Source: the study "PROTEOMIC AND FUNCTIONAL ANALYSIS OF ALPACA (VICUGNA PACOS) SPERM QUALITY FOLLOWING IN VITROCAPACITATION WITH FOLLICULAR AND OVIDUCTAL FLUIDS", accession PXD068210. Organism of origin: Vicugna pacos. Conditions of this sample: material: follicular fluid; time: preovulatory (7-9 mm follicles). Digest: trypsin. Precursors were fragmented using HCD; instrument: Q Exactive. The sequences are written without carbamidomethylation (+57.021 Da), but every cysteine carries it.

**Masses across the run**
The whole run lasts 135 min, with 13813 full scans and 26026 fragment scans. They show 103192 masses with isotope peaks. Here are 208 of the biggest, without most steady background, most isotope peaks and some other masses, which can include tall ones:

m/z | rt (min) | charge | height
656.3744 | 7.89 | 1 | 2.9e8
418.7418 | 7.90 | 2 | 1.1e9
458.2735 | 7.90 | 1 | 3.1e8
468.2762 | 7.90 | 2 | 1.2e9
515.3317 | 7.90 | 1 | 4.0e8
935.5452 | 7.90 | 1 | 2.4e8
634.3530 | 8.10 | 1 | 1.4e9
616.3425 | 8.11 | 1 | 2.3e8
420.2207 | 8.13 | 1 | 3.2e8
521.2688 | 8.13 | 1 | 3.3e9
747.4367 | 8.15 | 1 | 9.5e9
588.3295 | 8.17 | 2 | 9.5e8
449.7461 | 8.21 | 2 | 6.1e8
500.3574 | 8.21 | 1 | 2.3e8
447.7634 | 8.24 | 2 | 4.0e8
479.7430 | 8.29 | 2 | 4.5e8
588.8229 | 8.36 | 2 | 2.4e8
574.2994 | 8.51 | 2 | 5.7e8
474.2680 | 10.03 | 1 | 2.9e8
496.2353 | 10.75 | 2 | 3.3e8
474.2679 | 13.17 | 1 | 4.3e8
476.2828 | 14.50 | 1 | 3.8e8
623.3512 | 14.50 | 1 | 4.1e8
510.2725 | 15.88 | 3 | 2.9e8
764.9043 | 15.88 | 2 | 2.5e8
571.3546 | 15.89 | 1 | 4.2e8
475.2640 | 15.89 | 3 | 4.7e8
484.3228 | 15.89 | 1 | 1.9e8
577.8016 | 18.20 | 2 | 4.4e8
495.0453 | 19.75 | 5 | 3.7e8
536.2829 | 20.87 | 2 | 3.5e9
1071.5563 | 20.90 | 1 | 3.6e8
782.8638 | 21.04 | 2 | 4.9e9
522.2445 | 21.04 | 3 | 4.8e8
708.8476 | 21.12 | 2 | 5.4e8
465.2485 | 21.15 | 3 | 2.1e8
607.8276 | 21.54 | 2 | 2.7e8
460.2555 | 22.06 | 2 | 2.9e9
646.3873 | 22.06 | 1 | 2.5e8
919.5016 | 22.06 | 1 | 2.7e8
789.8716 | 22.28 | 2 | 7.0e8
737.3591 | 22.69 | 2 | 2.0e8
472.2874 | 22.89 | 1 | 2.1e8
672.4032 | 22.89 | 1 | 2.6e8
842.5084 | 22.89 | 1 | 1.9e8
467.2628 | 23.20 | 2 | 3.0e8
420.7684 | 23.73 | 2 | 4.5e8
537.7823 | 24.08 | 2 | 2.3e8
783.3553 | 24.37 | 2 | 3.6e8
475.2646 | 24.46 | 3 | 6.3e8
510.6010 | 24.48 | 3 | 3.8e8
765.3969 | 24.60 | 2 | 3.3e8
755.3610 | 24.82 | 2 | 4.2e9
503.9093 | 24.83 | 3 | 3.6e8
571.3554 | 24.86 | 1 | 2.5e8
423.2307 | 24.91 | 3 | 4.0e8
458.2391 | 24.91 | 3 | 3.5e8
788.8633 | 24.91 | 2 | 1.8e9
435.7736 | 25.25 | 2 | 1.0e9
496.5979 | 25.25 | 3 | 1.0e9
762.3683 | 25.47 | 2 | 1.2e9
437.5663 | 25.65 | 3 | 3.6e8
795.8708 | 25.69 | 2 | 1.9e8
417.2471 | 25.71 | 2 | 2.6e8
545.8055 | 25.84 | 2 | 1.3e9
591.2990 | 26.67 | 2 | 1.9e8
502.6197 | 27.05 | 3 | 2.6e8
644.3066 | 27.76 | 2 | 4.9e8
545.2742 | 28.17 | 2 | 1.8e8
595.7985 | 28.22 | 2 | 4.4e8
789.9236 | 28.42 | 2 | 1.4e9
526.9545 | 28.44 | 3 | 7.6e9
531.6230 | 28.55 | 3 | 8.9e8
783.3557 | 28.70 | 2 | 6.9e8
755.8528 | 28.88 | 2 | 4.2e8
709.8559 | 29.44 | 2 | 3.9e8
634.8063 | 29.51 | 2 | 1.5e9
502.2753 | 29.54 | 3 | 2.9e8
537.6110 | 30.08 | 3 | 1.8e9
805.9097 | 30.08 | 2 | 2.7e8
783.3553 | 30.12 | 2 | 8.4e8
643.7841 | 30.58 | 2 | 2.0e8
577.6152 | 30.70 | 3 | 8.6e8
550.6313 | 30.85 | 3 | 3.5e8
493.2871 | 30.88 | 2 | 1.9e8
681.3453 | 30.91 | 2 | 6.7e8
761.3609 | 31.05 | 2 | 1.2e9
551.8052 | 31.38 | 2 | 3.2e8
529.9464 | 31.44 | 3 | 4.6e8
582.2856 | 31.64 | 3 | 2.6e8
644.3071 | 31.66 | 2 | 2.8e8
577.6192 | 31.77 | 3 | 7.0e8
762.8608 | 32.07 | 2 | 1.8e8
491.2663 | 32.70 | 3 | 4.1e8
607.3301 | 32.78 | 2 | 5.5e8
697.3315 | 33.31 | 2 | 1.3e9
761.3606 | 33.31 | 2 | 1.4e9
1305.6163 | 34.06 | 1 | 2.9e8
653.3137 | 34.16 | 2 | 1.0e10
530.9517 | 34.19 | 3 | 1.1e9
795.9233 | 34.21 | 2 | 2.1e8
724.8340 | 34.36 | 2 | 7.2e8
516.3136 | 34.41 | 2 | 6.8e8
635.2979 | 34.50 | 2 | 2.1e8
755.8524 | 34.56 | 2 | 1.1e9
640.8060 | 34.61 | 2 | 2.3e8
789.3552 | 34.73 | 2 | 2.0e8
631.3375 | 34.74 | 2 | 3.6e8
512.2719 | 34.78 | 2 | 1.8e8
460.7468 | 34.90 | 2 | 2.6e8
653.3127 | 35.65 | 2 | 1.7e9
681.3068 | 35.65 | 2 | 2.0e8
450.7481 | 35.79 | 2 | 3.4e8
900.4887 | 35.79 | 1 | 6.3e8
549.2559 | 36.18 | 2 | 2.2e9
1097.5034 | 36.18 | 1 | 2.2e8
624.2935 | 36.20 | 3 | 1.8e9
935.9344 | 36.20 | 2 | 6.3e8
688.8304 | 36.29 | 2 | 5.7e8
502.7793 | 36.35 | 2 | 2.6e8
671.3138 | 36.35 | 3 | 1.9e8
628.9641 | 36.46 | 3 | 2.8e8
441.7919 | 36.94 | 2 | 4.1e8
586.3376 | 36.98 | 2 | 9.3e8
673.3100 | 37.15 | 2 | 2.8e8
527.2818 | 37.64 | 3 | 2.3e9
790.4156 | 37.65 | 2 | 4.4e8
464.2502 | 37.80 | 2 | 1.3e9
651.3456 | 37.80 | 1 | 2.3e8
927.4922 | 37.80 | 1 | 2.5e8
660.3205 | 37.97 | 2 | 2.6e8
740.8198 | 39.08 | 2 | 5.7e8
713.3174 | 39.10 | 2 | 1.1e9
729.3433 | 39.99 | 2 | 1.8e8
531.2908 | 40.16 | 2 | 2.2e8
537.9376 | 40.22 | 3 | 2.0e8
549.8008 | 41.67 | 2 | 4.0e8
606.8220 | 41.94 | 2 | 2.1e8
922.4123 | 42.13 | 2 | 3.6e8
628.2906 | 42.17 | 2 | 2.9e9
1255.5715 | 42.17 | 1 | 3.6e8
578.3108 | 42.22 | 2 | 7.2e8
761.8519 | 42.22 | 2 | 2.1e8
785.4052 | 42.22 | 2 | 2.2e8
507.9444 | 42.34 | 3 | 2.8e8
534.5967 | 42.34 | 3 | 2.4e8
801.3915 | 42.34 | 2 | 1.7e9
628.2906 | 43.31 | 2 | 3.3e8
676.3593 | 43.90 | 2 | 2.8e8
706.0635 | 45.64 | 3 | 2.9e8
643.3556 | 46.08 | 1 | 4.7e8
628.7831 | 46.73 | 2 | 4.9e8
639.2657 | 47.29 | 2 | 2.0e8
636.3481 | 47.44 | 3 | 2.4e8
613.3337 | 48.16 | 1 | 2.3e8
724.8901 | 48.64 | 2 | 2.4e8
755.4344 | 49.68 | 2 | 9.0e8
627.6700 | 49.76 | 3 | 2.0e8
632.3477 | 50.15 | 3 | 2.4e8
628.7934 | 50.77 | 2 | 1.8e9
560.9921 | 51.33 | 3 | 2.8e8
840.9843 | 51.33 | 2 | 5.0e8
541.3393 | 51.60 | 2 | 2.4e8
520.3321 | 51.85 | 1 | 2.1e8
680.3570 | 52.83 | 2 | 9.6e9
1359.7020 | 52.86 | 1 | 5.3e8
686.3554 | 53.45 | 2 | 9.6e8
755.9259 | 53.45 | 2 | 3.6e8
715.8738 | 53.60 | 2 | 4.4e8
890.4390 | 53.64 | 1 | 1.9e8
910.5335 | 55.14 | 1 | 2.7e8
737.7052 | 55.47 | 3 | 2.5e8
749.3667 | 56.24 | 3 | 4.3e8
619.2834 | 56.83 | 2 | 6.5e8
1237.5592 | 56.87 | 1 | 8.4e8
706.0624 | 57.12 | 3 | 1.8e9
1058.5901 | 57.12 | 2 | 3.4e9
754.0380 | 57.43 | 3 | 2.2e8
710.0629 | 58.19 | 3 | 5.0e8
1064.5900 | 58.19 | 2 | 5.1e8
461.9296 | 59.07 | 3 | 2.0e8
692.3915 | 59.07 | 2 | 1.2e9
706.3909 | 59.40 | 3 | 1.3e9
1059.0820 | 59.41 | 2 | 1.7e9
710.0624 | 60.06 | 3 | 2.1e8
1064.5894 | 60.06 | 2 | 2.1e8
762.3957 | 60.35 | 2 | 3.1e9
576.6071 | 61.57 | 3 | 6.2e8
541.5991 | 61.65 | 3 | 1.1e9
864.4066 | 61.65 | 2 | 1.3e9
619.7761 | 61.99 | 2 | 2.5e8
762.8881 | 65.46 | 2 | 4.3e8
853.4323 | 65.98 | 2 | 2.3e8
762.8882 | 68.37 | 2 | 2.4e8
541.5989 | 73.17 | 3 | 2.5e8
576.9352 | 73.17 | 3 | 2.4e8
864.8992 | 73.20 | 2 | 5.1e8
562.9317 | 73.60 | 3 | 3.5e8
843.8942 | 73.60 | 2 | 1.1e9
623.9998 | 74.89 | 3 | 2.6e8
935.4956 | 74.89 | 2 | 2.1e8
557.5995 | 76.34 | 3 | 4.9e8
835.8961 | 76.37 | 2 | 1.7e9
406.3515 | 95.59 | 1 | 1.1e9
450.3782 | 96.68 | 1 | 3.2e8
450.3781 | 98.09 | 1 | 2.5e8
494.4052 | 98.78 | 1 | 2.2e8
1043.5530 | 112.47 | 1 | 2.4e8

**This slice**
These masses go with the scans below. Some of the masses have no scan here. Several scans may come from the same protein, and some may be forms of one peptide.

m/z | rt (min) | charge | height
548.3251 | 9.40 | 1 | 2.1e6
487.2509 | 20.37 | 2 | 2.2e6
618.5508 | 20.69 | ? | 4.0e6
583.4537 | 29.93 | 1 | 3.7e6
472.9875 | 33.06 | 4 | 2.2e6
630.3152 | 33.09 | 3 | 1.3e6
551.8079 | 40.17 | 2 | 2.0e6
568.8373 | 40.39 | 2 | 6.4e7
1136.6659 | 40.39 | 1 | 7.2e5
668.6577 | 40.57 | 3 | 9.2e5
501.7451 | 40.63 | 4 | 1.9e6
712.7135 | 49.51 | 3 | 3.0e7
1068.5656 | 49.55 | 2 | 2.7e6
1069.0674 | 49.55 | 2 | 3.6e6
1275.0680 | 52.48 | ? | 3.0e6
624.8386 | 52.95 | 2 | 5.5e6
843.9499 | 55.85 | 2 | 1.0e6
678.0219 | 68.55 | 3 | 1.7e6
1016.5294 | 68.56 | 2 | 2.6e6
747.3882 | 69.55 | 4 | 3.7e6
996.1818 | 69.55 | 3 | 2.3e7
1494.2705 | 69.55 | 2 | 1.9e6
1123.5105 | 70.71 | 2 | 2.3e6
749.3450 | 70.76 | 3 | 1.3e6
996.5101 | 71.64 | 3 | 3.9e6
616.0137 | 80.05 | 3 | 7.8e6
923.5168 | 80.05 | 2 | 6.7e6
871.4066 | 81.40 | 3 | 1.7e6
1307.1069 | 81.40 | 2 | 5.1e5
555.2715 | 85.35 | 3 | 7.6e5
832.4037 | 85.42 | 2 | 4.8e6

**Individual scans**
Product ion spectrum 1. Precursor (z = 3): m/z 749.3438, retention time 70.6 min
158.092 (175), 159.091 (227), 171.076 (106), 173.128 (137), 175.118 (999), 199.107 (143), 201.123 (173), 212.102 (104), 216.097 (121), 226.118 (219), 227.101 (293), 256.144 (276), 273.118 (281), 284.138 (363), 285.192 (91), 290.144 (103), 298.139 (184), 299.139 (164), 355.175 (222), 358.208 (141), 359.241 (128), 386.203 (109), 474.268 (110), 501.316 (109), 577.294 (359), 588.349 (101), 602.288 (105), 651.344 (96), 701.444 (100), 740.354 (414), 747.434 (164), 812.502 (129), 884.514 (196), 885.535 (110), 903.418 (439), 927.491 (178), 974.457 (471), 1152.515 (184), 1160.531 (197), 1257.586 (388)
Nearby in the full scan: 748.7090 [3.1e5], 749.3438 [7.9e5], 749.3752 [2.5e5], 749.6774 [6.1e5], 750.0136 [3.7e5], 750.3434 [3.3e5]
Ion assignments: 158.092 y1-NH3; 159.091 immonium W; 173.128 internal TV-CO; 175.118 y1; 201.123 internal TV; 216.097 b3; 256.144 internal PW-CO; 273.118 b4; 284.138 internal PW; 290.144 y2; 355.175 internal PWA; 358.208 a5; 386.203 b5; 577.294 y5; 740.354 y6; 903.418 y7; 974.457 y8; 1160.531 y9; 1257.586 y10
Possible peptides: {"SGAGIGDSACIPWAYYSTVDR": 0.99}
Source protein: Ceruloplasmin (CP, A0A6J0AHM4)

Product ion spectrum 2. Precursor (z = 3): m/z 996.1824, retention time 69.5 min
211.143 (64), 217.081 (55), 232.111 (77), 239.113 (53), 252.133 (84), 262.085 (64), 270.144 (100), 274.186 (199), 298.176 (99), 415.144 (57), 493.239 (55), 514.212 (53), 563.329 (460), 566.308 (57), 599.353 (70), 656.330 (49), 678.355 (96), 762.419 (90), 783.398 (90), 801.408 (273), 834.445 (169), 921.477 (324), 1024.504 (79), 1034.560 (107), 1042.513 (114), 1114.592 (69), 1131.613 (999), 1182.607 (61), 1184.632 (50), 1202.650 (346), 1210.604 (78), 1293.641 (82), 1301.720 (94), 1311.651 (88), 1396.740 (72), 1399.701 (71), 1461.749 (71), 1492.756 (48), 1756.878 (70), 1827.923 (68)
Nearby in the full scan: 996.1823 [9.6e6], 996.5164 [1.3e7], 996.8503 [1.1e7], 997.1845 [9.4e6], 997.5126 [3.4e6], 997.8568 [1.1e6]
Ion assignments: 211.143 internal PL; 217.081 b2; 252.133 internal PAT-H2O; 262.085 internal TC; 270.144 internal PAT; 298.176 internal PLS; 415.144 b4-H2O; 514.212 b5-H2O; 563.329 y4; 566.308 y10^2+; 656.330 b13^2+; 678.355 y5; 783.398 b7-H2O; 801.408 b7; 834.445 y7; 921.477 y8; 1024.504 b10-H2O; 1034.560 y9; 1042.513 b10; 1114.592 y10-NH3; 1131.613 y10; 1182.607 a12; 1184.632 y11-H2O; 1202.650 y11; 1210.604 b12; 1293.641 b13-H2O; 1301.720 y12; 1311.651 b13; 1461.749 y13
Possible peptides: {"ESSEVLRPGSPATLTCVAPLSGVDFQLR": 0.99}
Source protein: Alpha-1B-glycoprotein isoform X1 (A1BG, A0A6J0B390)

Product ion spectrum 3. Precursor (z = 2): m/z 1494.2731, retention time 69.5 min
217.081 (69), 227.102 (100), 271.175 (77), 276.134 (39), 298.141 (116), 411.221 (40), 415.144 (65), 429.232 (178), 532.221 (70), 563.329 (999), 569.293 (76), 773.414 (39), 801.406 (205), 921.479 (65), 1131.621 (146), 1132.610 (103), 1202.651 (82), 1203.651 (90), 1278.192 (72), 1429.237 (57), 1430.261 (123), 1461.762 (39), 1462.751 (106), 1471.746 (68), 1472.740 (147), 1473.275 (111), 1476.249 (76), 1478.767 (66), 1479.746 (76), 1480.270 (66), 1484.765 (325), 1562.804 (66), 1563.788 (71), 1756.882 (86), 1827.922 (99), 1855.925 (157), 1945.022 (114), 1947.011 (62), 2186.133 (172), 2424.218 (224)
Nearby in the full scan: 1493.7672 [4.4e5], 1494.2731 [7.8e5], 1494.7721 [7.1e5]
Ion assignments: 217.081 b2; 271.175 y2-NH3; 276.134 internal FQ; 415.144 b4-H2O; 429.232 internal SEVL; 532.221 b5; 563.329 y4; 569.293 internal PLSGVD; 773.414 a7; 801.406 b7; 921.479 y8; 1131.621 y10; 1202.651 y11; 1203.651 y11 M+1; 1429.237 y27^2+; 1461.762 y13; 1484.765 precursor-H2O^2+; 1562.804 y14; 1827.922 a18; 1855.925 b18; 1945.022 y18; 2186.133 y21; 2424.218 b24
Possible peptides: {"ESSEVLRPGSPATLTCVAPLSGVDFQLR with an M+1 precursor": 0.90}
Source protein: Alpha-1B-glycoprotein isoform X1 (A1BG, A0A6J0B390)

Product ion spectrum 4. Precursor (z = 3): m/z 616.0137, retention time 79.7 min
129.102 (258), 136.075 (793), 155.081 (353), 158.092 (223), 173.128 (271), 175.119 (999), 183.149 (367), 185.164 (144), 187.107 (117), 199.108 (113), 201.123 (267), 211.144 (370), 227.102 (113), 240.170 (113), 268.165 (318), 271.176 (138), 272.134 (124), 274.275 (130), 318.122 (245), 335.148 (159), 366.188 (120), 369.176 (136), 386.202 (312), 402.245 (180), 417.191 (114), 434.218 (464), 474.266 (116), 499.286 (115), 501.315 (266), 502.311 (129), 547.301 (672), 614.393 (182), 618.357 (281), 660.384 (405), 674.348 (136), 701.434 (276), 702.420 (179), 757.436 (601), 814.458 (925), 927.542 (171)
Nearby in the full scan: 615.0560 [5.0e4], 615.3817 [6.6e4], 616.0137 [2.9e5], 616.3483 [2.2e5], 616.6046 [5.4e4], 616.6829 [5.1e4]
Ion assignments: 136.075 immonium Y; 155.081 internal GP; 158.092 y1-NH3; 175.119 y1; 183.149 internal PL-CO; 211.144 internal PL; 268.165 internal IGP; 271.176 b2; 318.122 y2-NH3; 335.148 y2; 366.188 b6-H2O^2+; 369.176 b3-NH3; 386.202 b3; 417.191 y3-NH3; 434.218 y3; 499.286 b4; 547.301 y4; 660.384 y5; 757.436 y6; 814.458 y7; 927.542 y8
Possible peptides: {"VK[Carbamyl]DLYSGLIGPLIVCR": 0.80, "[Carbamyl]-VKDLYSGLIGPLIVCR": 0.05}
Too few site-determining ions to place the modification firmly.
Source protein: Ceruloplasmin (CP, A0A6J0AHM4)

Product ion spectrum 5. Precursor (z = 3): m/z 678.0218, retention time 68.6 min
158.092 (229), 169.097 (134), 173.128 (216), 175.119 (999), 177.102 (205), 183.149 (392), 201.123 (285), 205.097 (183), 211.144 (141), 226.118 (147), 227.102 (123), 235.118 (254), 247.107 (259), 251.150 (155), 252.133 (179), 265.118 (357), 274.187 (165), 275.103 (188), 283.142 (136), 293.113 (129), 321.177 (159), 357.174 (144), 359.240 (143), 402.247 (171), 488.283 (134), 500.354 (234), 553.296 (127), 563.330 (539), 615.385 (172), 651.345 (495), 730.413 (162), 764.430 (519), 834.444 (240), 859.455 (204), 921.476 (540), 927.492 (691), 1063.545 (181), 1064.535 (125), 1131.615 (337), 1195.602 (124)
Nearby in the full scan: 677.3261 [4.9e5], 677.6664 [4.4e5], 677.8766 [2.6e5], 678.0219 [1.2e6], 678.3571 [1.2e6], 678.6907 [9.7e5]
Relative to scan 2, the neutral mass is about 954.48 Da lighter. Shared peaks include that scan's y4, y7, y8 and y10. Shifted by that mass: that scan's b13 to 357.174 (b4 here).
Ion assignments: 158.092 y1-NH3; 175.119 y1; 357.174 b4; 553.296 b6-H2O; 563.330 y4; 834.444 y7; 921.476 y8; 1131.615 y10
Possible peptides: {"SPATLTCVAPLSGVDFQLR": 0.90}
Source protein: Alpha-1B-glycoprotein isoform X1 (A1BG, A0A6J0B390)

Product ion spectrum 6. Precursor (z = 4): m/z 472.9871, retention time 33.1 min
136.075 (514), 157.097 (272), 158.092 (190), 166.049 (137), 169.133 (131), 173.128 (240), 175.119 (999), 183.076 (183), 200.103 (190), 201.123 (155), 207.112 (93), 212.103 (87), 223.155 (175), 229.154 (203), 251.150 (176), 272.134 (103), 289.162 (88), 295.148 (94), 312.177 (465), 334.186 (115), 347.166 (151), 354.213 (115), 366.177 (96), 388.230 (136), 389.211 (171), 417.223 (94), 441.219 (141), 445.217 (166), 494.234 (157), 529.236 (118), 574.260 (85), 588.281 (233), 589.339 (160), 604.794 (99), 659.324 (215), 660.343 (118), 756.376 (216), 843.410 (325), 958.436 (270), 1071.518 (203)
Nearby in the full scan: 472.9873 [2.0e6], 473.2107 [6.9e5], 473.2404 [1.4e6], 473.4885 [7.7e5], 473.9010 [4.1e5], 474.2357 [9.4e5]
Ion assignments: 157.097 b2; 158.092 y1-NH3; 175.119 y1; 200.103 internal AQ; 223.155 internal HL-CO; 251.150 internal HL; 295.148 y2-NH3; 312.177 y2; 334.186 internal PVH; 366.177 internal HLD; 441.219 y3; 604.794 y10^2+; 659.324 y5; 756.376 y6; 843.410 y7; 958.436 y8; 1071.518 y9
Possible peptides: {"GVAQEPVHLDSPAFEHR": 0.99}
Source protein: Alpha-1B-glycoprotein isoform X1 (A1BG, A0A6J0B390)

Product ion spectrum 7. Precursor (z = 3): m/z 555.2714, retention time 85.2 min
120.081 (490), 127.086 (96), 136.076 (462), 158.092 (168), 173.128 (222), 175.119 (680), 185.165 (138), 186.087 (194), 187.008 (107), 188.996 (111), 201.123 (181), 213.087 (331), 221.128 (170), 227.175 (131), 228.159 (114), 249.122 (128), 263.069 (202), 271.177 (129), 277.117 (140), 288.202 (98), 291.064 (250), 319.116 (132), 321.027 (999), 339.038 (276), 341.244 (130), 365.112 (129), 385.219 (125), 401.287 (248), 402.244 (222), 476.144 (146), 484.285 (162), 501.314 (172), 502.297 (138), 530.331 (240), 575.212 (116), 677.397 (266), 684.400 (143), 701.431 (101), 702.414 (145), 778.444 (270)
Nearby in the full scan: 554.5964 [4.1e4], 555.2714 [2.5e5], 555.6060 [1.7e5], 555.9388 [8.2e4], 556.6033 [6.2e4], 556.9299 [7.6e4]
Ion assignments: 120.081 immonium F; 158.092 y1-NH3; 175.119 y1; 271.177 y2-NH3; 288.202 y2; 401.287 y3; 476.144 b4; 530.331 y4; 575.212 b5; 677.397 y5; 778.444 y6
Possible peptides: {"CEGQ[Deamidated]VPDVTFELLR": 0.85}
Source protein: Alpha-1B-glycoprotein isoform X1 (A1BG, A0A6J0B390)

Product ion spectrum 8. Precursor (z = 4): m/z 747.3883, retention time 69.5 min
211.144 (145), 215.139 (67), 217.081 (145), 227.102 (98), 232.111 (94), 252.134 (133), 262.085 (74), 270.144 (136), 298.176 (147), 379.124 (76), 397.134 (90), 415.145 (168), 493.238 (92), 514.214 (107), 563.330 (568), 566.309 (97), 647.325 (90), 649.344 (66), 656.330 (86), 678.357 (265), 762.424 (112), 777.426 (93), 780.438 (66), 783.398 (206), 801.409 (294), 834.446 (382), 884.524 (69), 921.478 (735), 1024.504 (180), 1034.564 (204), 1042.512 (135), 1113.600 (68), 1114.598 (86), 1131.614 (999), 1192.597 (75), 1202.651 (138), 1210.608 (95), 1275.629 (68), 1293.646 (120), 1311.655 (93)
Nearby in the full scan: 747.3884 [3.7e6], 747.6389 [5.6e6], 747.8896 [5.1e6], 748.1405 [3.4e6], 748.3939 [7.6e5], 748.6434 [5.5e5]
The same neutral mass as scan 2, in a different charge state and at about the same time. Shared peaks include that scan's y4, y5, y7, y8, y9, y10, y10^2+ and y11.
Ion assignments: 211.144 internal PL; 215.139 internal TL; 217.081 b2; 252.134 internal PAT-H2O; 262.085 internal TC; 270.144 internal PAT; 298.176 internal PLS; 415.145 b4-H2O; 514.214 b5-H2O; 563.330 y4; 566.309 y10^2+; 647.325 b13-H2O^2+; 656.330 b13^2+; 678.357 y5; 777.426 y6; 783.398 b7-H2O; 801.409 b7; 834.446 y7; 921.478 y8; 1024.504 b10-H2O; 1034.564 y9; 1042.512 b10; 1113.600 y10-H2O; 1114.598 y10-NH3; 1131.614 y10; 1192.597 b12-H2O; 1202.651 y11; 1210.608 b12; 1293.646 b13-H2O; 1311.655 b13
Possible peptides: {"ESSEVLRPGSPATLTCVAPLSGVDFQLR": 0.90}
Source protein: Alpha-1B-glycoprotein isoform X1 (A1BG, A0A6J0B390)

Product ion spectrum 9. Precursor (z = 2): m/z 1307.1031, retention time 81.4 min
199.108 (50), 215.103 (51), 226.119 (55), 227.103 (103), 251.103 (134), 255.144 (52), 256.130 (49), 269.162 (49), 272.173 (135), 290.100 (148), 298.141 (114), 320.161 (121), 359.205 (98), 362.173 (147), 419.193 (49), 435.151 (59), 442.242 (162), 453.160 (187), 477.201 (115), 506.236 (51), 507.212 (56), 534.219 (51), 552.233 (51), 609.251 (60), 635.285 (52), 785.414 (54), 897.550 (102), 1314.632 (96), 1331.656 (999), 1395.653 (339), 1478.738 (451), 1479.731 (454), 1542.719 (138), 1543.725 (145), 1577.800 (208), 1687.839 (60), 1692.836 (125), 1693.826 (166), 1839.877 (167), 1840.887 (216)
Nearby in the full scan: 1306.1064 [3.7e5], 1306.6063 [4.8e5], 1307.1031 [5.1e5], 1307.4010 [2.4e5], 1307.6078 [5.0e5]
Ion assignments: 255.144 y2-NH3; 272.173 y2; 320.161 b3; 359.205 y3; 442.242 y4-CH4SO; 506.236 y4; 609.251 b6; 635.285 y5; 785.414 y7-CH4SO; 1331.656 y12-CH4SO; 1395.653 y12; 1478.738 y13-CH4SO; 1479.731 y13-CH4SO M+1; 1542.719 y13; 1543.725 y13 M+1; 1577.800 y14-CH4SO
Possible peptides: {"GVYSSDVFDVFPGTYQTLEM[Oxidation]SPR with an M+2 precursor": 0.90}
Source protein: Ceruloplasmin (CP, A0A6J0AHM4)

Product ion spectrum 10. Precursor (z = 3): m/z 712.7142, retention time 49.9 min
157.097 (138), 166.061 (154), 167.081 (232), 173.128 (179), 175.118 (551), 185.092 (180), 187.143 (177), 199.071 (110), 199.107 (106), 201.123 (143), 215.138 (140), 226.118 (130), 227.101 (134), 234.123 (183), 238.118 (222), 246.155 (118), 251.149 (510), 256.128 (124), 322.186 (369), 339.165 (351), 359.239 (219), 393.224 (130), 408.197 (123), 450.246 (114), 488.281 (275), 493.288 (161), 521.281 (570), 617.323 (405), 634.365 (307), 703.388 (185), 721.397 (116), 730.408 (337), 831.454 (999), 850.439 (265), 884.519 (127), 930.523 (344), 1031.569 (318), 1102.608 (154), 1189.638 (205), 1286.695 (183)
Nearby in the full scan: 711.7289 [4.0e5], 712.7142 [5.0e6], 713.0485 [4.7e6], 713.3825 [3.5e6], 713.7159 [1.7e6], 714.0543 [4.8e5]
Ion assignments: 157.097 internal PS-CO; 167.081 internal PS-H2O; 173.128 internal LS-CO; 175.118 y1; 185.092 internal PS; 187.143 internal TI-CO; 199.107 internal EP-CO; 201.123 internal LS; 215.138 internal TI; 227.101 internal EP; 238.118 internal PSA-H2O; 246.155 y2; 251.149 b2; 256.128 internal PSA; 322.186 b3; 359.239 y3; 393.224 b4; 450.246 b5; 488.281 y4; 493.288 a6; 521.281 b6; 617.323 y5; 634.365 b7; 703.388 b8-H2O; 721.397 b8; 730.408 y6; 831.454 y7; 850.439 b9; 930.523 y8; 1031.569 y9; 1102.608 y10; 1189.638 y11; 1286.695 y12
Possible peptides: {"IHAAGALSEPSATVTIEELAR": 0.99}
Source protein: Alpha-1B-glycoprotein isoform X1 (A1BG, A0A6J0B390)

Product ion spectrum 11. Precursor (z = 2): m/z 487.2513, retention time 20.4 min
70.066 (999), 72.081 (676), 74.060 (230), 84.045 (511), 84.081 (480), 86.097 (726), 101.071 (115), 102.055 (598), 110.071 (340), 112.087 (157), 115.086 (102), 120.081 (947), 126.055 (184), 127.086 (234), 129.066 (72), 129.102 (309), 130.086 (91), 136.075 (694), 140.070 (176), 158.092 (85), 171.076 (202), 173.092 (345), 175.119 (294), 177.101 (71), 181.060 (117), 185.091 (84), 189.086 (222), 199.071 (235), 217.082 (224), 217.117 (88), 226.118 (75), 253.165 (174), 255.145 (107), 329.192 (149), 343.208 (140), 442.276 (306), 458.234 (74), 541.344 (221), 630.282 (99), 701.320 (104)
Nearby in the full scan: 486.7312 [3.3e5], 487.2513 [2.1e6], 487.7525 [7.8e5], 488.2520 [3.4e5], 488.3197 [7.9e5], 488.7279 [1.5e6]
Ion assignments: 70.066 immonium P; 72.081 immonium V; 84.045 immonium E-H2O; 86.097 immonium L/I; 102.055 a1; 112.087 immonium R-NH3; 173.092 y2; 189.086 a2; 199.071 b2-H2O; 217.082 b2; 329.192 y3; 442.276 y4; 541.344 y5
Possible peptides: {"ESSEVLRPG": 0.99}
Source protein: Alpha-1B-glycoprotein isoform X1 (A1BG, A0A6J0B390)

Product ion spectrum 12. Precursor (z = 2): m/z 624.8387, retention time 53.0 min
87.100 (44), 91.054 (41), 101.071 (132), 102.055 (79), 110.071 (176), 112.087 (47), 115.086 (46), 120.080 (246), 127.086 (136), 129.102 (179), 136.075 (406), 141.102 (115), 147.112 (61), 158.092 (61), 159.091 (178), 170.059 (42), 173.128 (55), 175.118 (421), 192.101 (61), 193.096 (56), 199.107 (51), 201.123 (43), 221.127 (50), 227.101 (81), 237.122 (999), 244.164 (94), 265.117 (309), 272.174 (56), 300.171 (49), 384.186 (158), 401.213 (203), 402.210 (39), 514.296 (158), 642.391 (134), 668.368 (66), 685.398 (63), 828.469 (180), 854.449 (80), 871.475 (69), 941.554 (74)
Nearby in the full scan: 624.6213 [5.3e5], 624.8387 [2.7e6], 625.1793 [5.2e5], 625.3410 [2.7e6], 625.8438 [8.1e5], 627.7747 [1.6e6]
Ion assignments: 102.055 immonium E; 112.087 immonium R-NH3; 136.075 immonium Y; 158.092 y1-NH3; 159.091 immonium W; 175.118 y1; 199.107 internal PE-CO; 227.101 internal PE; 237.122 a2; 265.117 b2; 272.174 internal IW-CO; 300.171 internal IW; 384.186 y3-NH3; 401.213 y3; 514.296 y4; 668.368 y5-NH3; 685.398 y5; 854.449 y6-NH3; 871.475 y6
Possible peptides: {"TYIWK[Carbamyl]IPER": 0.80, "[Carbamyl]-TYIWKIPER": 0.05}
Too few site-determining ions to place the modification firmly.
Source protein: Ceruloplasmin (CP, A0A6J0AHM4)

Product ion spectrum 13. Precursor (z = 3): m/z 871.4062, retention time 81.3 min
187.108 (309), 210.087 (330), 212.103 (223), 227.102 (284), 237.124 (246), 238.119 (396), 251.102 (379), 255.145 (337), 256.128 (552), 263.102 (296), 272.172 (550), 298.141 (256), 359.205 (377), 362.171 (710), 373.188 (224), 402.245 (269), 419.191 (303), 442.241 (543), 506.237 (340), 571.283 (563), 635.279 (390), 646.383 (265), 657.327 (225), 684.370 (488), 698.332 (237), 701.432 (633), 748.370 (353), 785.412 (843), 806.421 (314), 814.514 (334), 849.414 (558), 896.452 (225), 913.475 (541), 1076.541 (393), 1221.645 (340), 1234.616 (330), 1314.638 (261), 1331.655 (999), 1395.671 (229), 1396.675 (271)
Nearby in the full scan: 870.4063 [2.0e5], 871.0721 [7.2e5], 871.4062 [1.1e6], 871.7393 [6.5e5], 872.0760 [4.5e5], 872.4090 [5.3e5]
Ion assignments: 238.119 internal PGT-H2O; 255.145 y2-NH3; 256.128 internal PGT; 272.172 y2; 359.205 y3; 362.171 internal DVF; 419.191 internal PGTY; 442.241 y4-CH4SO; 506.237 y4; 571.283 y5-CH4SO; 635.279 y5; 684.370 y6-CH4SO; 698.332 y12^2+; 748.370 y6; 785.412 y7-CH4SO; 849.414 y7; 913.475 y8-CH4SO; 1076.541 y9-CH4SO; 1331.655 y12-CH4SO; 1395.671 y12; 1396.675 y12 M+1
Possible peptides: {"GVYSSDVFDVFPGTYQTLEM[Oxidation]SPR with an M+1 precursor": 0.90}
Source protein: Ceruloplasmin (CP, A0A6J0AHM4)

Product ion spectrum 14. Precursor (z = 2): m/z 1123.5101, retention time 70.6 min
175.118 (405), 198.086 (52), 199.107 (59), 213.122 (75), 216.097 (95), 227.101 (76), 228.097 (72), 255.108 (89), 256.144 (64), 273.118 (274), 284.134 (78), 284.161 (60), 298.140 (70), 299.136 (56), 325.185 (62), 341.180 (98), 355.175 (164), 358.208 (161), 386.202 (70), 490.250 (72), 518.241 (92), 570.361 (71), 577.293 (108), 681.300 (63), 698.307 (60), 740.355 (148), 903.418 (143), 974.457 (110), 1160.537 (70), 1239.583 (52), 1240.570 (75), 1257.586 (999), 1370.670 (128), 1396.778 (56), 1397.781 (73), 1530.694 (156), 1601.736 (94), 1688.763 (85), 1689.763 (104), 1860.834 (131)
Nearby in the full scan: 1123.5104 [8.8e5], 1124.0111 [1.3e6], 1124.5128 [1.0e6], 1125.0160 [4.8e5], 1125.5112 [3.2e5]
The same neutral mass as scan 1, in a different charge state and at about the same time. Recurring here: that scan's b5, y1, y5, y6, y7, y8, y9 and y10.
Ion assignments: 175.118 y1; 198.086 b3-H2O; 216.097 b3; 255.108 b4-H2O; 273.118 b4; 355.175 internal PWA; 358.208 a5; 386.202 b5; 518.241 internal PWAY; 577.293 y5; 681.300 internal PWAYY; 698.307 b9-H2O; 740.355 y6; 903.418 y7; 974.457 y8; 1160.537 y9; 1239.583 y10-H2O; 1240.570 y10-NH3; 1257.586 y10; 1370.670 y11; 1530.694 y12; 1601.736 y13; 1688.763 y14; 1689.763 y14 M+1
Possible peptides: {"SGAGIGDSACIPWAYYSTVDR": 0.99}
Source protein: Ceruloplasmin (CP, A0A6J0AHM4)

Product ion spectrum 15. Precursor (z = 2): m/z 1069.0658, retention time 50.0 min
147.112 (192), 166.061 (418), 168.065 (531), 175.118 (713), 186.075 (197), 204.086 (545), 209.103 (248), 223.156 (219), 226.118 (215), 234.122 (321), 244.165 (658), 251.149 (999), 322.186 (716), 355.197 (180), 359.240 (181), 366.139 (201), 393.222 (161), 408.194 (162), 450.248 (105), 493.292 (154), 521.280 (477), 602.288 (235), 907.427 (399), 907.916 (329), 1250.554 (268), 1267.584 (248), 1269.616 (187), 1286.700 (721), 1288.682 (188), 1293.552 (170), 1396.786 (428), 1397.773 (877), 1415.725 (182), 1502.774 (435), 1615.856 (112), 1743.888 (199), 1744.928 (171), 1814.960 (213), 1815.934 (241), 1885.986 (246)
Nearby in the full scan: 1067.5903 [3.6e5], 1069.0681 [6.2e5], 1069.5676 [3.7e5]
Ion assignments: 175.118 y1; 209.103 internal HA; 223.156 a2; 251.149 b2; 322.186 b3; 359.240 y3; 393.222 b4; 450.248 b5; 521.280 b6; 1286.700 y12; 1415.725 y13; 1502.774 y14; 1615.856 y15; 1743.888 y17; 1814.960 y18; 1885.986 y19
Possible peptides: {"IHAAGALSEPSATVTIEELAR with an M+1 precursor": 0.99}
Source protein: Alpha-1B-glycoprotein isoform X1 (A1BG, A0A6J0B390)

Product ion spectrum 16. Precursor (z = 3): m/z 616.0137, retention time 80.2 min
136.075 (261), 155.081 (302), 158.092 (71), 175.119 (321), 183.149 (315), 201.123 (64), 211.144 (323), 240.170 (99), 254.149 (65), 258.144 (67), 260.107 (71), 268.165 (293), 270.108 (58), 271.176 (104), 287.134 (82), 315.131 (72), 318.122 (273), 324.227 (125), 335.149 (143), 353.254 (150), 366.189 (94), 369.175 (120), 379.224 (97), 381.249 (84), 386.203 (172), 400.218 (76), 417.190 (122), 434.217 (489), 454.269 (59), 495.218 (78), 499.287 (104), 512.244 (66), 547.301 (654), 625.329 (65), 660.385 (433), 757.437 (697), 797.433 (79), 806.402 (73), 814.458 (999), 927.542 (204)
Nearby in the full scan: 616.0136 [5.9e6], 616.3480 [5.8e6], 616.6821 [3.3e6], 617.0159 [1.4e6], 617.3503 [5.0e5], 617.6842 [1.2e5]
Ion assignments: 136.075 immonium Y; 155.081 internal GP; 158.092 y1-NH3; 175.119 y1; 183.149 internal PL-CO; 211.144 internal PL; 254.149 b2-NH3; 258.144 internal SGL; 260.107 internal VC; 268.165 internal IGP; 271.176 b2; 287.134 internal K[Carbamyl]D; 318.122 y2-NH3; 324.227 internal PLI; 335.149 y2; 366.189 b6-H2O^2+; 369.175 b3-NH3; 379.224 y6^2+; 381.249 internal LIGP; 386.203 b3; 400.218 internal K[Carbamyl]DL; 417.190 y3-NH3; 434.217 y3; 499.287 b4; 547.301 y4; 660.385 y5; 757.437 y6; 797.433 y7-NH3; 806.402 b7; 814.458 y7; 927.542 y8
Possible peptides: {"VK[Carbamyl]DLYSGLIGPLIVCR": 0.75, "[Carbamyl]-VKDLYSGLIGPLIVCR": 0.15}
Too few site-determining ions to place the modification firmly.
Source protein: Ceruloplasmin (CP, A0A6J0AHM4)

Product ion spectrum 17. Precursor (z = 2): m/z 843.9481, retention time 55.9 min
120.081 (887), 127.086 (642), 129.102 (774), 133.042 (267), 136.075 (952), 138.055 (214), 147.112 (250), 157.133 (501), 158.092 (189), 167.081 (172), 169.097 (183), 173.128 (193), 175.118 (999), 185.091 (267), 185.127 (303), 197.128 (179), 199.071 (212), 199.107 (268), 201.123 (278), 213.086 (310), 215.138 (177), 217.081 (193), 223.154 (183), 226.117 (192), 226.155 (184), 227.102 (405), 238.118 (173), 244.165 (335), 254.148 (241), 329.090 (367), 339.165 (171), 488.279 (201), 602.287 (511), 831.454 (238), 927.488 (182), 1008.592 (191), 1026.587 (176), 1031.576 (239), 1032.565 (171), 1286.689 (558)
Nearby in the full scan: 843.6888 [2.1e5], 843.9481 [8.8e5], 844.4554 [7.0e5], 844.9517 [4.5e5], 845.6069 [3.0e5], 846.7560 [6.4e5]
Relative to scan 10, this peptide measures about 449.24 Da lighter. Shared peaks include scan 10's y1, y4, y7, y9 and y12. Shifted by that mass: scan 10's b7 to 185.127 (b2 here).
Ion assignments: 157.133 a2; 158.092 y1-NH3; 175.118 y1; 185.127 b2; 244.165 a3; 254.148 b3-H2O; 488.279 y4; 831.454 y7; 1031.576 y9; 1286.689 y12
Possible peptides: {"ALSEPSATVTIEELAR": 0.90}
Source protein: Alpha-1B-glycoprotein isoform X1 (A1BG, A0A6J0B390)

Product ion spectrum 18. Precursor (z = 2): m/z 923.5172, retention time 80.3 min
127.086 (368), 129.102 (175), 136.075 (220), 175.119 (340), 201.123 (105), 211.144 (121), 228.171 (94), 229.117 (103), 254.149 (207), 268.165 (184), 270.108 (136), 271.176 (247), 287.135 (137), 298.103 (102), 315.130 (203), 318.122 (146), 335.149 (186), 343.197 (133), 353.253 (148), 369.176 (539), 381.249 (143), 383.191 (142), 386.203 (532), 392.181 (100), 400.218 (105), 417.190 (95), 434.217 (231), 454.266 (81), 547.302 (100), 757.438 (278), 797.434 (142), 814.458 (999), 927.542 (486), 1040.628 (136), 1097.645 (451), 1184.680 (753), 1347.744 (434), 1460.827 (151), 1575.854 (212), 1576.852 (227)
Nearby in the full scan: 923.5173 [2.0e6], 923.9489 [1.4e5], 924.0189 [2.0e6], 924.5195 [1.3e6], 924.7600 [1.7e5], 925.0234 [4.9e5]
Ion assignments: 136.075 immonium Y; 175.119 y1; 201.123 internal DL-CO; 211.144 internal PL; 229.117 internal DL; 254.149 b2-NH3; 268.165 internal IGP; 271.176 b2; 287.135 internal K[Carbamyl]D; 318.122 y2-NH3; 335.149 y2; 369.176 b3-NH3; 381.249 internal LIGP; 386.203 b3; 392.181 internal DLY; 400.218 internal K[Carbamyl]DL; 417.190 y3-NH3; 434.217 y3; 547.302 y4; 757.438 y6; 797.434 y7-NH3; 814.458 y7; 927.542 y8; 1040.628 y9; 1097.645 y10; 1184.680 y11; 1347.744 y12; 1460.827 y13; 1575.854 y14; 1576.852 y14 M+1
Possible peptides: {"VK[Carbamyl]DLYSGLIGPLIVCR": 0.80, "[Carbamyl]-VKDLYSGLIGPLIVCR": 0.10}
Too few site-determining ions to place the modification firmly.
Source protein: Ceruloplasmin (CP, A0A6J0AHM4)

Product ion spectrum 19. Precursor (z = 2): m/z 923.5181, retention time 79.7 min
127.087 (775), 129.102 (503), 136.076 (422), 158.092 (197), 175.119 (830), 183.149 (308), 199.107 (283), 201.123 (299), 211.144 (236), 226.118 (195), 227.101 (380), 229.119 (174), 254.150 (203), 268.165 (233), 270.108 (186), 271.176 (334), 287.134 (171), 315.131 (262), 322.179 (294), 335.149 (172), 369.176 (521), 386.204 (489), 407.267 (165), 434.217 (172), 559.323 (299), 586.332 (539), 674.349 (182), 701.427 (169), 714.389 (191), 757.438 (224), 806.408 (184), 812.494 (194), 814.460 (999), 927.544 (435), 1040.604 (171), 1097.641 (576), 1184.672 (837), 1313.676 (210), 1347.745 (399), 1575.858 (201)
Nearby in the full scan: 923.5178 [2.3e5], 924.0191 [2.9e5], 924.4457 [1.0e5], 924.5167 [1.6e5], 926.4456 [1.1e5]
Ion assignments: 136.076 immonium Y; 158.092 y1-NH3; 175.119 y1; 183.149 internal PL-CO; 201.123 internal DL-CO; 211.144 internal PL; 229.119 internal DL; 254.150 b2-NH3; 268.165 internal IGP; 271.176 b2; 287.134 internal K[Carbamyl]D; 335.149 y2; 369.176 b3-NH3; 386.204 b3; 434.217 y3; 757.438 y6; 806.408 b7; 814.460 y7; 927.544 y8; 1097.641 y10; 1184.672 y11; 1347.745 y12; 1575.858 y14
Possible peptides: {"VK[Carbamyl]DLYSGLIGPLIVCR": 0.65, "[Carbamyl]-VKDLYSGLIGPLIVCR": 0.25}
Too few site-determining ions to place the modification firmly.
Source protein: Ceruloplasmin (CP, A0A6J0AHM4)

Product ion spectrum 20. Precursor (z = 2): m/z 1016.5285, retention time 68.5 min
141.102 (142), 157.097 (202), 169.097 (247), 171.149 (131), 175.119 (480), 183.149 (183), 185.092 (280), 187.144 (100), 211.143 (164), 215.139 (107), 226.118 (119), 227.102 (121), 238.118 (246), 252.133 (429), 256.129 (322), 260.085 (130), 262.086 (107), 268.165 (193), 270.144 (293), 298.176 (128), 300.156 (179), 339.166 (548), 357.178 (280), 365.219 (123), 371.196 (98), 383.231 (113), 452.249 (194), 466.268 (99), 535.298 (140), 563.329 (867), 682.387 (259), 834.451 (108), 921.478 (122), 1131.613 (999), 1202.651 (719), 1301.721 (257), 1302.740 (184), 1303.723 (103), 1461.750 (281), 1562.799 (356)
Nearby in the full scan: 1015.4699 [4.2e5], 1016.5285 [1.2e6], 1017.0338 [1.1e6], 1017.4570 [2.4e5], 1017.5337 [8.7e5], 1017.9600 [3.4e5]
Same neutral mass as scan 5, in a different charge state and at about the same time. Recurring here: that scan's b4, y1, y4, y7, y8 and y10.
Ion assignments: 141.102 internal PA-CO; 157.097 a2; 169.097 internal PA; 175.119 y1; 183.149 internal PL-CO; 185.092 b2; 187.144 internal TL-CO; 211.143 internal PL; 215.139 internal TL; 238.118 b3-H2O; 252.133 internal PAT-H2O; 256.129 b3; 262.086 internal TC; 268.165 internal VAP; 270.144 internal PAT; 298.176 internal PLS; 339.166 b4-H2O; 357.178 b4; 383.231 internal PATL; 452.249 b5-H2O; 563.329 y4; 834.451 y7; 921.478 y8; 1131.613 y10; 1202.651 y11; 1301.721 y12; 1461.750 y13; 1562.799 y14
Possible peptides: {"SPATLTCVAPLSGVDFQLR": 0.99}
Source protein: Alpha-1B-glycoprotein isoform X1 (A1BG, A0A6J0B390)

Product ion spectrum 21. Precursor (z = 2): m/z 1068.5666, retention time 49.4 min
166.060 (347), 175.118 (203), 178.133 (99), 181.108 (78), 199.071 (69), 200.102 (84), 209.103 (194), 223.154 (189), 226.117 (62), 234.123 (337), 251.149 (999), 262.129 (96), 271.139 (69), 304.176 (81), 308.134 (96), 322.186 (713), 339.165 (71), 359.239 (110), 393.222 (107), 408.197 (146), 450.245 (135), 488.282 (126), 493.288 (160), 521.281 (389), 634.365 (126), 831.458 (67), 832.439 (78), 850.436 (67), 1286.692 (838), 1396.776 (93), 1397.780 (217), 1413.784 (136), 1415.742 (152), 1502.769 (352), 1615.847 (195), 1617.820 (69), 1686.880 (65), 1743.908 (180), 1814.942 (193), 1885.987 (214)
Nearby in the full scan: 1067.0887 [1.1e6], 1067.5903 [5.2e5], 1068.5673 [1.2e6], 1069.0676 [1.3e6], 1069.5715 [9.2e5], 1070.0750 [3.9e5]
Same neutral mass as scan 10, in a different charge state. The peaks in common include that scan's b6, b7, b9, y1, y3, y4, y7 and y12.
Ion assignments: 175.118 y1; 181.108 internal HA-CO; 200.102 internal AAG; 209.103 internal HA; 223.154 a2; 251.149 b2; 271.139 internal AAGA; 304.176 b3-H2O; 322.186 b3; 359.239 y3; 393.222 b4; 450.245 b5; 488.282 y4; 493.288 a6; 521.281 b6; 634.365 b7; 831.458 y7; 850.436 b9; 1286.692 y12; 1415.742 y13; 1502.769 y14; 1615.847 y15; 1686.880 y16; 1743.908 y17; 1814.942 y18; 1885.987 y19
Possible peptides: {"IHAAGALSEPSATVTIEELAR": 0.99}
Source protein: Alpha-1B-glycoprotein isoform X1 (A1BG, A0A6J0B390)

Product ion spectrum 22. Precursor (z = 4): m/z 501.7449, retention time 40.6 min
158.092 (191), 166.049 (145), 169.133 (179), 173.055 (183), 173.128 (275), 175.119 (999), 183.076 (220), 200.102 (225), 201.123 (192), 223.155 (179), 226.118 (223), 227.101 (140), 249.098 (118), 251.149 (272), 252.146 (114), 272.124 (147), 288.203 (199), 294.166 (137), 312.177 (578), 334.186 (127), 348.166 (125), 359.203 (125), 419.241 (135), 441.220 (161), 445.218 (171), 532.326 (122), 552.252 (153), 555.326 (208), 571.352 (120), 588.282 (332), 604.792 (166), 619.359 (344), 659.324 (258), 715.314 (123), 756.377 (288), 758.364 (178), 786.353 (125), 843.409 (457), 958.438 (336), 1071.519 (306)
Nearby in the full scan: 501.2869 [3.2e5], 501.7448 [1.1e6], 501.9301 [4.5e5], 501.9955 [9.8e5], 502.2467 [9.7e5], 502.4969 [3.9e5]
Against scan 6, the neutral mass is about 115.03 Da heavier. The peaks in common include scan 6's y2, y3, y5, y6, y7, y8, y9 and y10^2+. Moved by the same mass: scan 6's b2 to 272.124 (b3 here).
Ion assignments: 158.092 y1-NH3; 173.055 b2; 175.119 y1; 200.102 internal AQ; 223.155 internal HL-CO; 227.101 internal EP; 251.149 internal HL; 272.124 b3; 294.166 y2-H2O; 312.177 y2; 334.186 internal PVH; 441.220 y3; 588.282 y4; 604.792 y10^2+; 659.324 y5; 756.377 y6; 758.364 y13-H2O^2+; 843.409 y7; 958.438 y8; 1071.519 y9
Possible peptides: {"DGVAQEPVHLDSPAFEHR": 0.99}
Source protein: Alpha-1B-glycoprotein isoform X1 (A1BG, A0A6J0B390)

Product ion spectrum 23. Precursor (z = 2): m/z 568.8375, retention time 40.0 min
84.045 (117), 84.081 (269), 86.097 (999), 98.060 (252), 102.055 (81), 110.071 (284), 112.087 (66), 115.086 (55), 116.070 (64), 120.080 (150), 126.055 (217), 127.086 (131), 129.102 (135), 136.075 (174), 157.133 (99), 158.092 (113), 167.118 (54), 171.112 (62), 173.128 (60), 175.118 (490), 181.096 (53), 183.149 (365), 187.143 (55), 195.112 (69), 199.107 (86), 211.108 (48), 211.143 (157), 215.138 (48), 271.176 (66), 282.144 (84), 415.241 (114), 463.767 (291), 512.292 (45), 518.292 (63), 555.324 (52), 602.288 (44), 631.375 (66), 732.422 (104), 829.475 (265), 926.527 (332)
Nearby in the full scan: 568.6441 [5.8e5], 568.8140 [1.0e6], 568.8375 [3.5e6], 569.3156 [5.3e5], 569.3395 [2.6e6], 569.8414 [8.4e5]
Ion assignments: 84.045 immonium E-H2O; 86.097 immonium L/I; 102.055 immonium E; 112.087 immonium R-NH3; 158.092 y1-NH3; 167.118 internal PP-CO; 171.112 internal PT-CO; 175.118 y1; 181.096 internal PT-H2O; 183.149 a2; 187.143 internal TL-CO; 195.112 internal PP; 199.107 internal PT; 211.143 b2; 215.138 internal TL; 415.241 y7^2+; 463.767 y8^2+; 512.292 y9^2+; 518.292 y4; 631.375 y5; 732.422 y6; 829.475 y7; 926.527 y8
Possible peptides: {"LPPPTLTLER": 0.99}
Source protein: Alpha-1B-glycoprotein isoform X1 (A1BG, A0A6J0B390)

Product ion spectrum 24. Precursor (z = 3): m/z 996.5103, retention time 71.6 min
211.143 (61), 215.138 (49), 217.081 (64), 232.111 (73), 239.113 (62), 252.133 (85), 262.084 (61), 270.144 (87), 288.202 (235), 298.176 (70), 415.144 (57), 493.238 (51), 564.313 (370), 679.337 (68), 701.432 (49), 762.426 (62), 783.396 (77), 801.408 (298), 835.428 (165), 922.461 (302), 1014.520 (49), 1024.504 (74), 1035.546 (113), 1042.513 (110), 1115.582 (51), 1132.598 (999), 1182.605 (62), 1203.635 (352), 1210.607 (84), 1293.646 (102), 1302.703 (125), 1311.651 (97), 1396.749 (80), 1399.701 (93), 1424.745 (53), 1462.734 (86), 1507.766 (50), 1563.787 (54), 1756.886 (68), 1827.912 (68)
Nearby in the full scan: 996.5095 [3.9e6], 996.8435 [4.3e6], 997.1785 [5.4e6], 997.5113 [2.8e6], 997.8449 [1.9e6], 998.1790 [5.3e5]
Against scan 2, this peptide measures about 0.98 Da heavier. Recurring here: that scan's b2, b7, b10, b12 and b13. Moved by the same mass: scan 2's y4 to 564.313, y5 to 679.337, y7 to 835.428, y8 to 922.461, y9 to 1035.546.
Ion assignments: 211.143 internal PL; 215.138 internal TL; 217.081 b2; 252.133 internal PAT-H2O; 262.084 internal TC; 270.144 internal PAT; 288.202 y2; 298.176 internal PLS; 415.144 b4-H2O; 564.313 y4; 679.337 y5; 783.396 b7-H2O; 801.408 b7; 835.428 y7; 922.461 y8; 1014.520 a10; 1024.504 b10-H2O; 1035.546 y9; 1042.513 b10; 1132.598 y10; 1182.605 a12; 1203.635 y11; 1210.607 b12; 1293.646 b13-H2O; 1302.703 y12; 1311.651 b13; 1396.749 a14; 1424.745 b14; 1462.734 y13; 1507.766 b15-H2O; 1563.787 y14
Possible peptides: {"ESSEVLRPGSPATLTCVAPLSGVDFQ[Deamidated]LR": 0.98}
Source protein: Alpha-1B-glycoprotein isoform X1 (A1BG, A0A6J0B390)

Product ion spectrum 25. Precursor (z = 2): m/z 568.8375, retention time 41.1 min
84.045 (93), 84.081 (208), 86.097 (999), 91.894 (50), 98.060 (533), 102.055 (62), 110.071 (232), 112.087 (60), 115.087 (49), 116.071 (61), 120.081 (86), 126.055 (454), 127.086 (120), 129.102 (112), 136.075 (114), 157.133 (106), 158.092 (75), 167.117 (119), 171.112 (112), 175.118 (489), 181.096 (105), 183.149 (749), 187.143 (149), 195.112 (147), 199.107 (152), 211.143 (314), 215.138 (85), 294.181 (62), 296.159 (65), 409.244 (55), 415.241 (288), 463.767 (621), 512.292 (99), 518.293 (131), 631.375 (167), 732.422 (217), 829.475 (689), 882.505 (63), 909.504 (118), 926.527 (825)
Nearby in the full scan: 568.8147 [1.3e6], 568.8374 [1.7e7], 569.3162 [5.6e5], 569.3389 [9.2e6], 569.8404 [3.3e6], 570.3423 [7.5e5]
The same precursor as scan 23. Shared peaks include scan 23's y4, y5, y6, y7, y7^2+, y8, y8^2+ and y9^2+.
Ion assignments: 84.045 immonium E-H2O; 86.097 immonium L/I; 102.055 immonium E; 112.087 immonium R-NH3; 158.092 y1-NH3; 167.117 internal PP-CO; 171.112 internal PT-CO; 175.118 y1; 181.096 internal PT-H2O; 183.149 a2; 187.143 internal TL-CO; 195.112 internal PP; 199.107 internal PT; 211.143 b2; 215.138 internal TL; 296.159 internal PPT; 409.244 internal PPTL; 415.241 y7^2+; 463.767 y8^2+; 512.292 y9^2+; 518.293 y4; 631.375 y5; 732.422 y6; 829.475 y7; 909.504 y8-NH3; 926.527 y8
Possible peptides: {"LPPPTLTLER": 0.99}
Source protein: Alpha-1B-glycoprotein isoform X1 (A1BG, A0A6J0B390)

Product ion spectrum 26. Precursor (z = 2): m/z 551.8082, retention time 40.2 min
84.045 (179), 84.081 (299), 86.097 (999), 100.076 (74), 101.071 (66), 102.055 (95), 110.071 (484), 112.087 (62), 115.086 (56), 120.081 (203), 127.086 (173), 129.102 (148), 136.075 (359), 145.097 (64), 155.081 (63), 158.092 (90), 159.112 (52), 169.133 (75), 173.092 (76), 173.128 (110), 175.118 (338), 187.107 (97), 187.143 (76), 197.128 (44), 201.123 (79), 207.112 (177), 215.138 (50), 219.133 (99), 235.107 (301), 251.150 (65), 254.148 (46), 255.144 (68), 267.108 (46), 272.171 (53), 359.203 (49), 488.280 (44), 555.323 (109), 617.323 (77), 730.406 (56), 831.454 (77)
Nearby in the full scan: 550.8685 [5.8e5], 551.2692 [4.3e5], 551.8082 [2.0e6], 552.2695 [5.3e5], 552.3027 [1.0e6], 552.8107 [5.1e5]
Against scan 17, this peptide measures about 584.28 Da lighter. Recurring here: that scan's y1, y4 and y7.
Ion assignments: 84.045 immonium E-H2O; 86.097 immonium L/I; 102.055 immonium E; 112.087 immonium R-NH3; 145.097 a2; 155.081 b2-H2O; 158.092 y1-NH3; 173.092 b2; 175.118 y1; 254.148 b3-H2O; 488.280 y4; 617.323 y5; 730.406 y6; 831.454 y7
Possible peptides: {"ATVTIEELAR": 0.99}
Source protein: Alpha-1B-glycoprotein isoform X1 (A1BG, A0A6J0B390)

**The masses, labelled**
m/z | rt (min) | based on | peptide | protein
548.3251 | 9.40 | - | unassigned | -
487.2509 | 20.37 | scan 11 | ESSEVLRPG | A1BG
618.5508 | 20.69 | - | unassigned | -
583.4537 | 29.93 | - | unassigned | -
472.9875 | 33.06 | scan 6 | GVAQEPVHLDSPAFEHR | A1BG
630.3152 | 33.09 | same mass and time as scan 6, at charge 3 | GVAQEPVHLDSPAFEHR | A1BG
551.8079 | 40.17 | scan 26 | ATVTIEELAR | A1BG
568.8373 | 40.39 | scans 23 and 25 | LPPPTLTLER | A1BG
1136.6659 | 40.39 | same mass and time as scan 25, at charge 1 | LPPPTLTLER | A1BG
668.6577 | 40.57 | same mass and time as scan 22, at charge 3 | DGVAQEPVHLDSPAFEHR | A1BG
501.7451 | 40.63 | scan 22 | DGVAQEPVHLDSPAFEHR | A1BG
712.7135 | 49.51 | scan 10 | IHAAGALSEPSATVTIEELAR | A1BG
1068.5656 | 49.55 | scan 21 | IHAAGALSEPSATVTIEELAR | A1BG
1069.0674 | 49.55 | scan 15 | IHAAGALSEPSATVTIEELAR with an M+1 precursor | A1BG
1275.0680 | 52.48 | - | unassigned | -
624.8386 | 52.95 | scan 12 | TYIWK[Carbamyl]IPER (site uncertain) | Ceruloplasmin (A0A6J0AHM4)
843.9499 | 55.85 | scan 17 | ALSEPSATVTIEELAR | A1BG
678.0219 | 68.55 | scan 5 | SPATLTCVAPLSGVDFQLR | A1BG
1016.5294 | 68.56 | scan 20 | SPATLTCVAPLSGVDFQLR | A1BG
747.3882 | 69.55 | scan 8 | ESSEVLRPGSPATLTCVAPLSGVDFQLR | A1BG
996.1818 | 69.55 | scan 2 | ESSEVLRPGSPATLTCVAPLSGVDFQLR | A1BG
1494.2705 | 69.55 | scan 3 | ESSEVLRPGSPATLTCVAPLSGVDFQLR with an M+1 precursor | A1BG
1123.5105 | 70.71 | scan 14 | SGAGIGDSACIPWAYYSTVDR | Ceruloplasmin (A0A6J0AHM4)
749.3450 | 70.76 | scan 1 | SGAGIGDSACIPWAYYSTVDR | Ceruloplasmin (A0A6J0AHM4)
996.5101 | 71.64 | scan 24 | ESSEVLRPGSPATLTCVAPLSGVDFQ[Deamidated]LR | A1BG
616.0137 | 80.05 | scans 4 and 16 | VK[Carbamyl]DLYSGLIGPLIVCR (site uncertain) | Ceruloplasmin (A0A6J0AHM4)
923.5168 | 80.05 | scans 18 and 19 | VK[Carbamyl]DLYSGLIGPLIVCR (site uncertain) | Ceruloplasmin (A0A6J0AHM4)
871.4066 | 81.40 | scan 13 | GVYSSDVFDVFPGTYQTLEM[Oxidation]SPR with an M+1 precursor | Ceruloplasmin (A0A6J0AHM4)
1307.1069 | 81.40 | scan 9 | GVYSSDVFDVFPGTYQTLEM[Oxidation]SPR with an M+2 precursor | Ceruloplasmin (A0A6J0AHM4)
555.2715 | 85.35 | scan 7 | CEGQ[Deamidated]VPDVTFELLR | A1BG
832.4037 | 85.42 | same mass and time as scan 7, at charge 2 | CEGQ[Deamidated]VPDVTFELLR | A1BG

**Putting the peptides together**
- Scans 1, 4, 9, 12, 13, 14, 16, 18 and 19: 4 peptides of Ceruloplasmin (CP, A0A6J0AHM4). These scans cover residues 853-898 and 1006-1028 of its 1091 residues.
- Scans 2, 3, 5, 6, 7, 8, 10, 11, 15, 17, 20, 21, 22, 23, 24, 25 and 26: 10 peptides of Alpha-1B-glycoprotein isoform X1 (A1BG, A0A6J0B390). These scans cover residues 61-78, 187-245 and 429-442 of its 501 residues.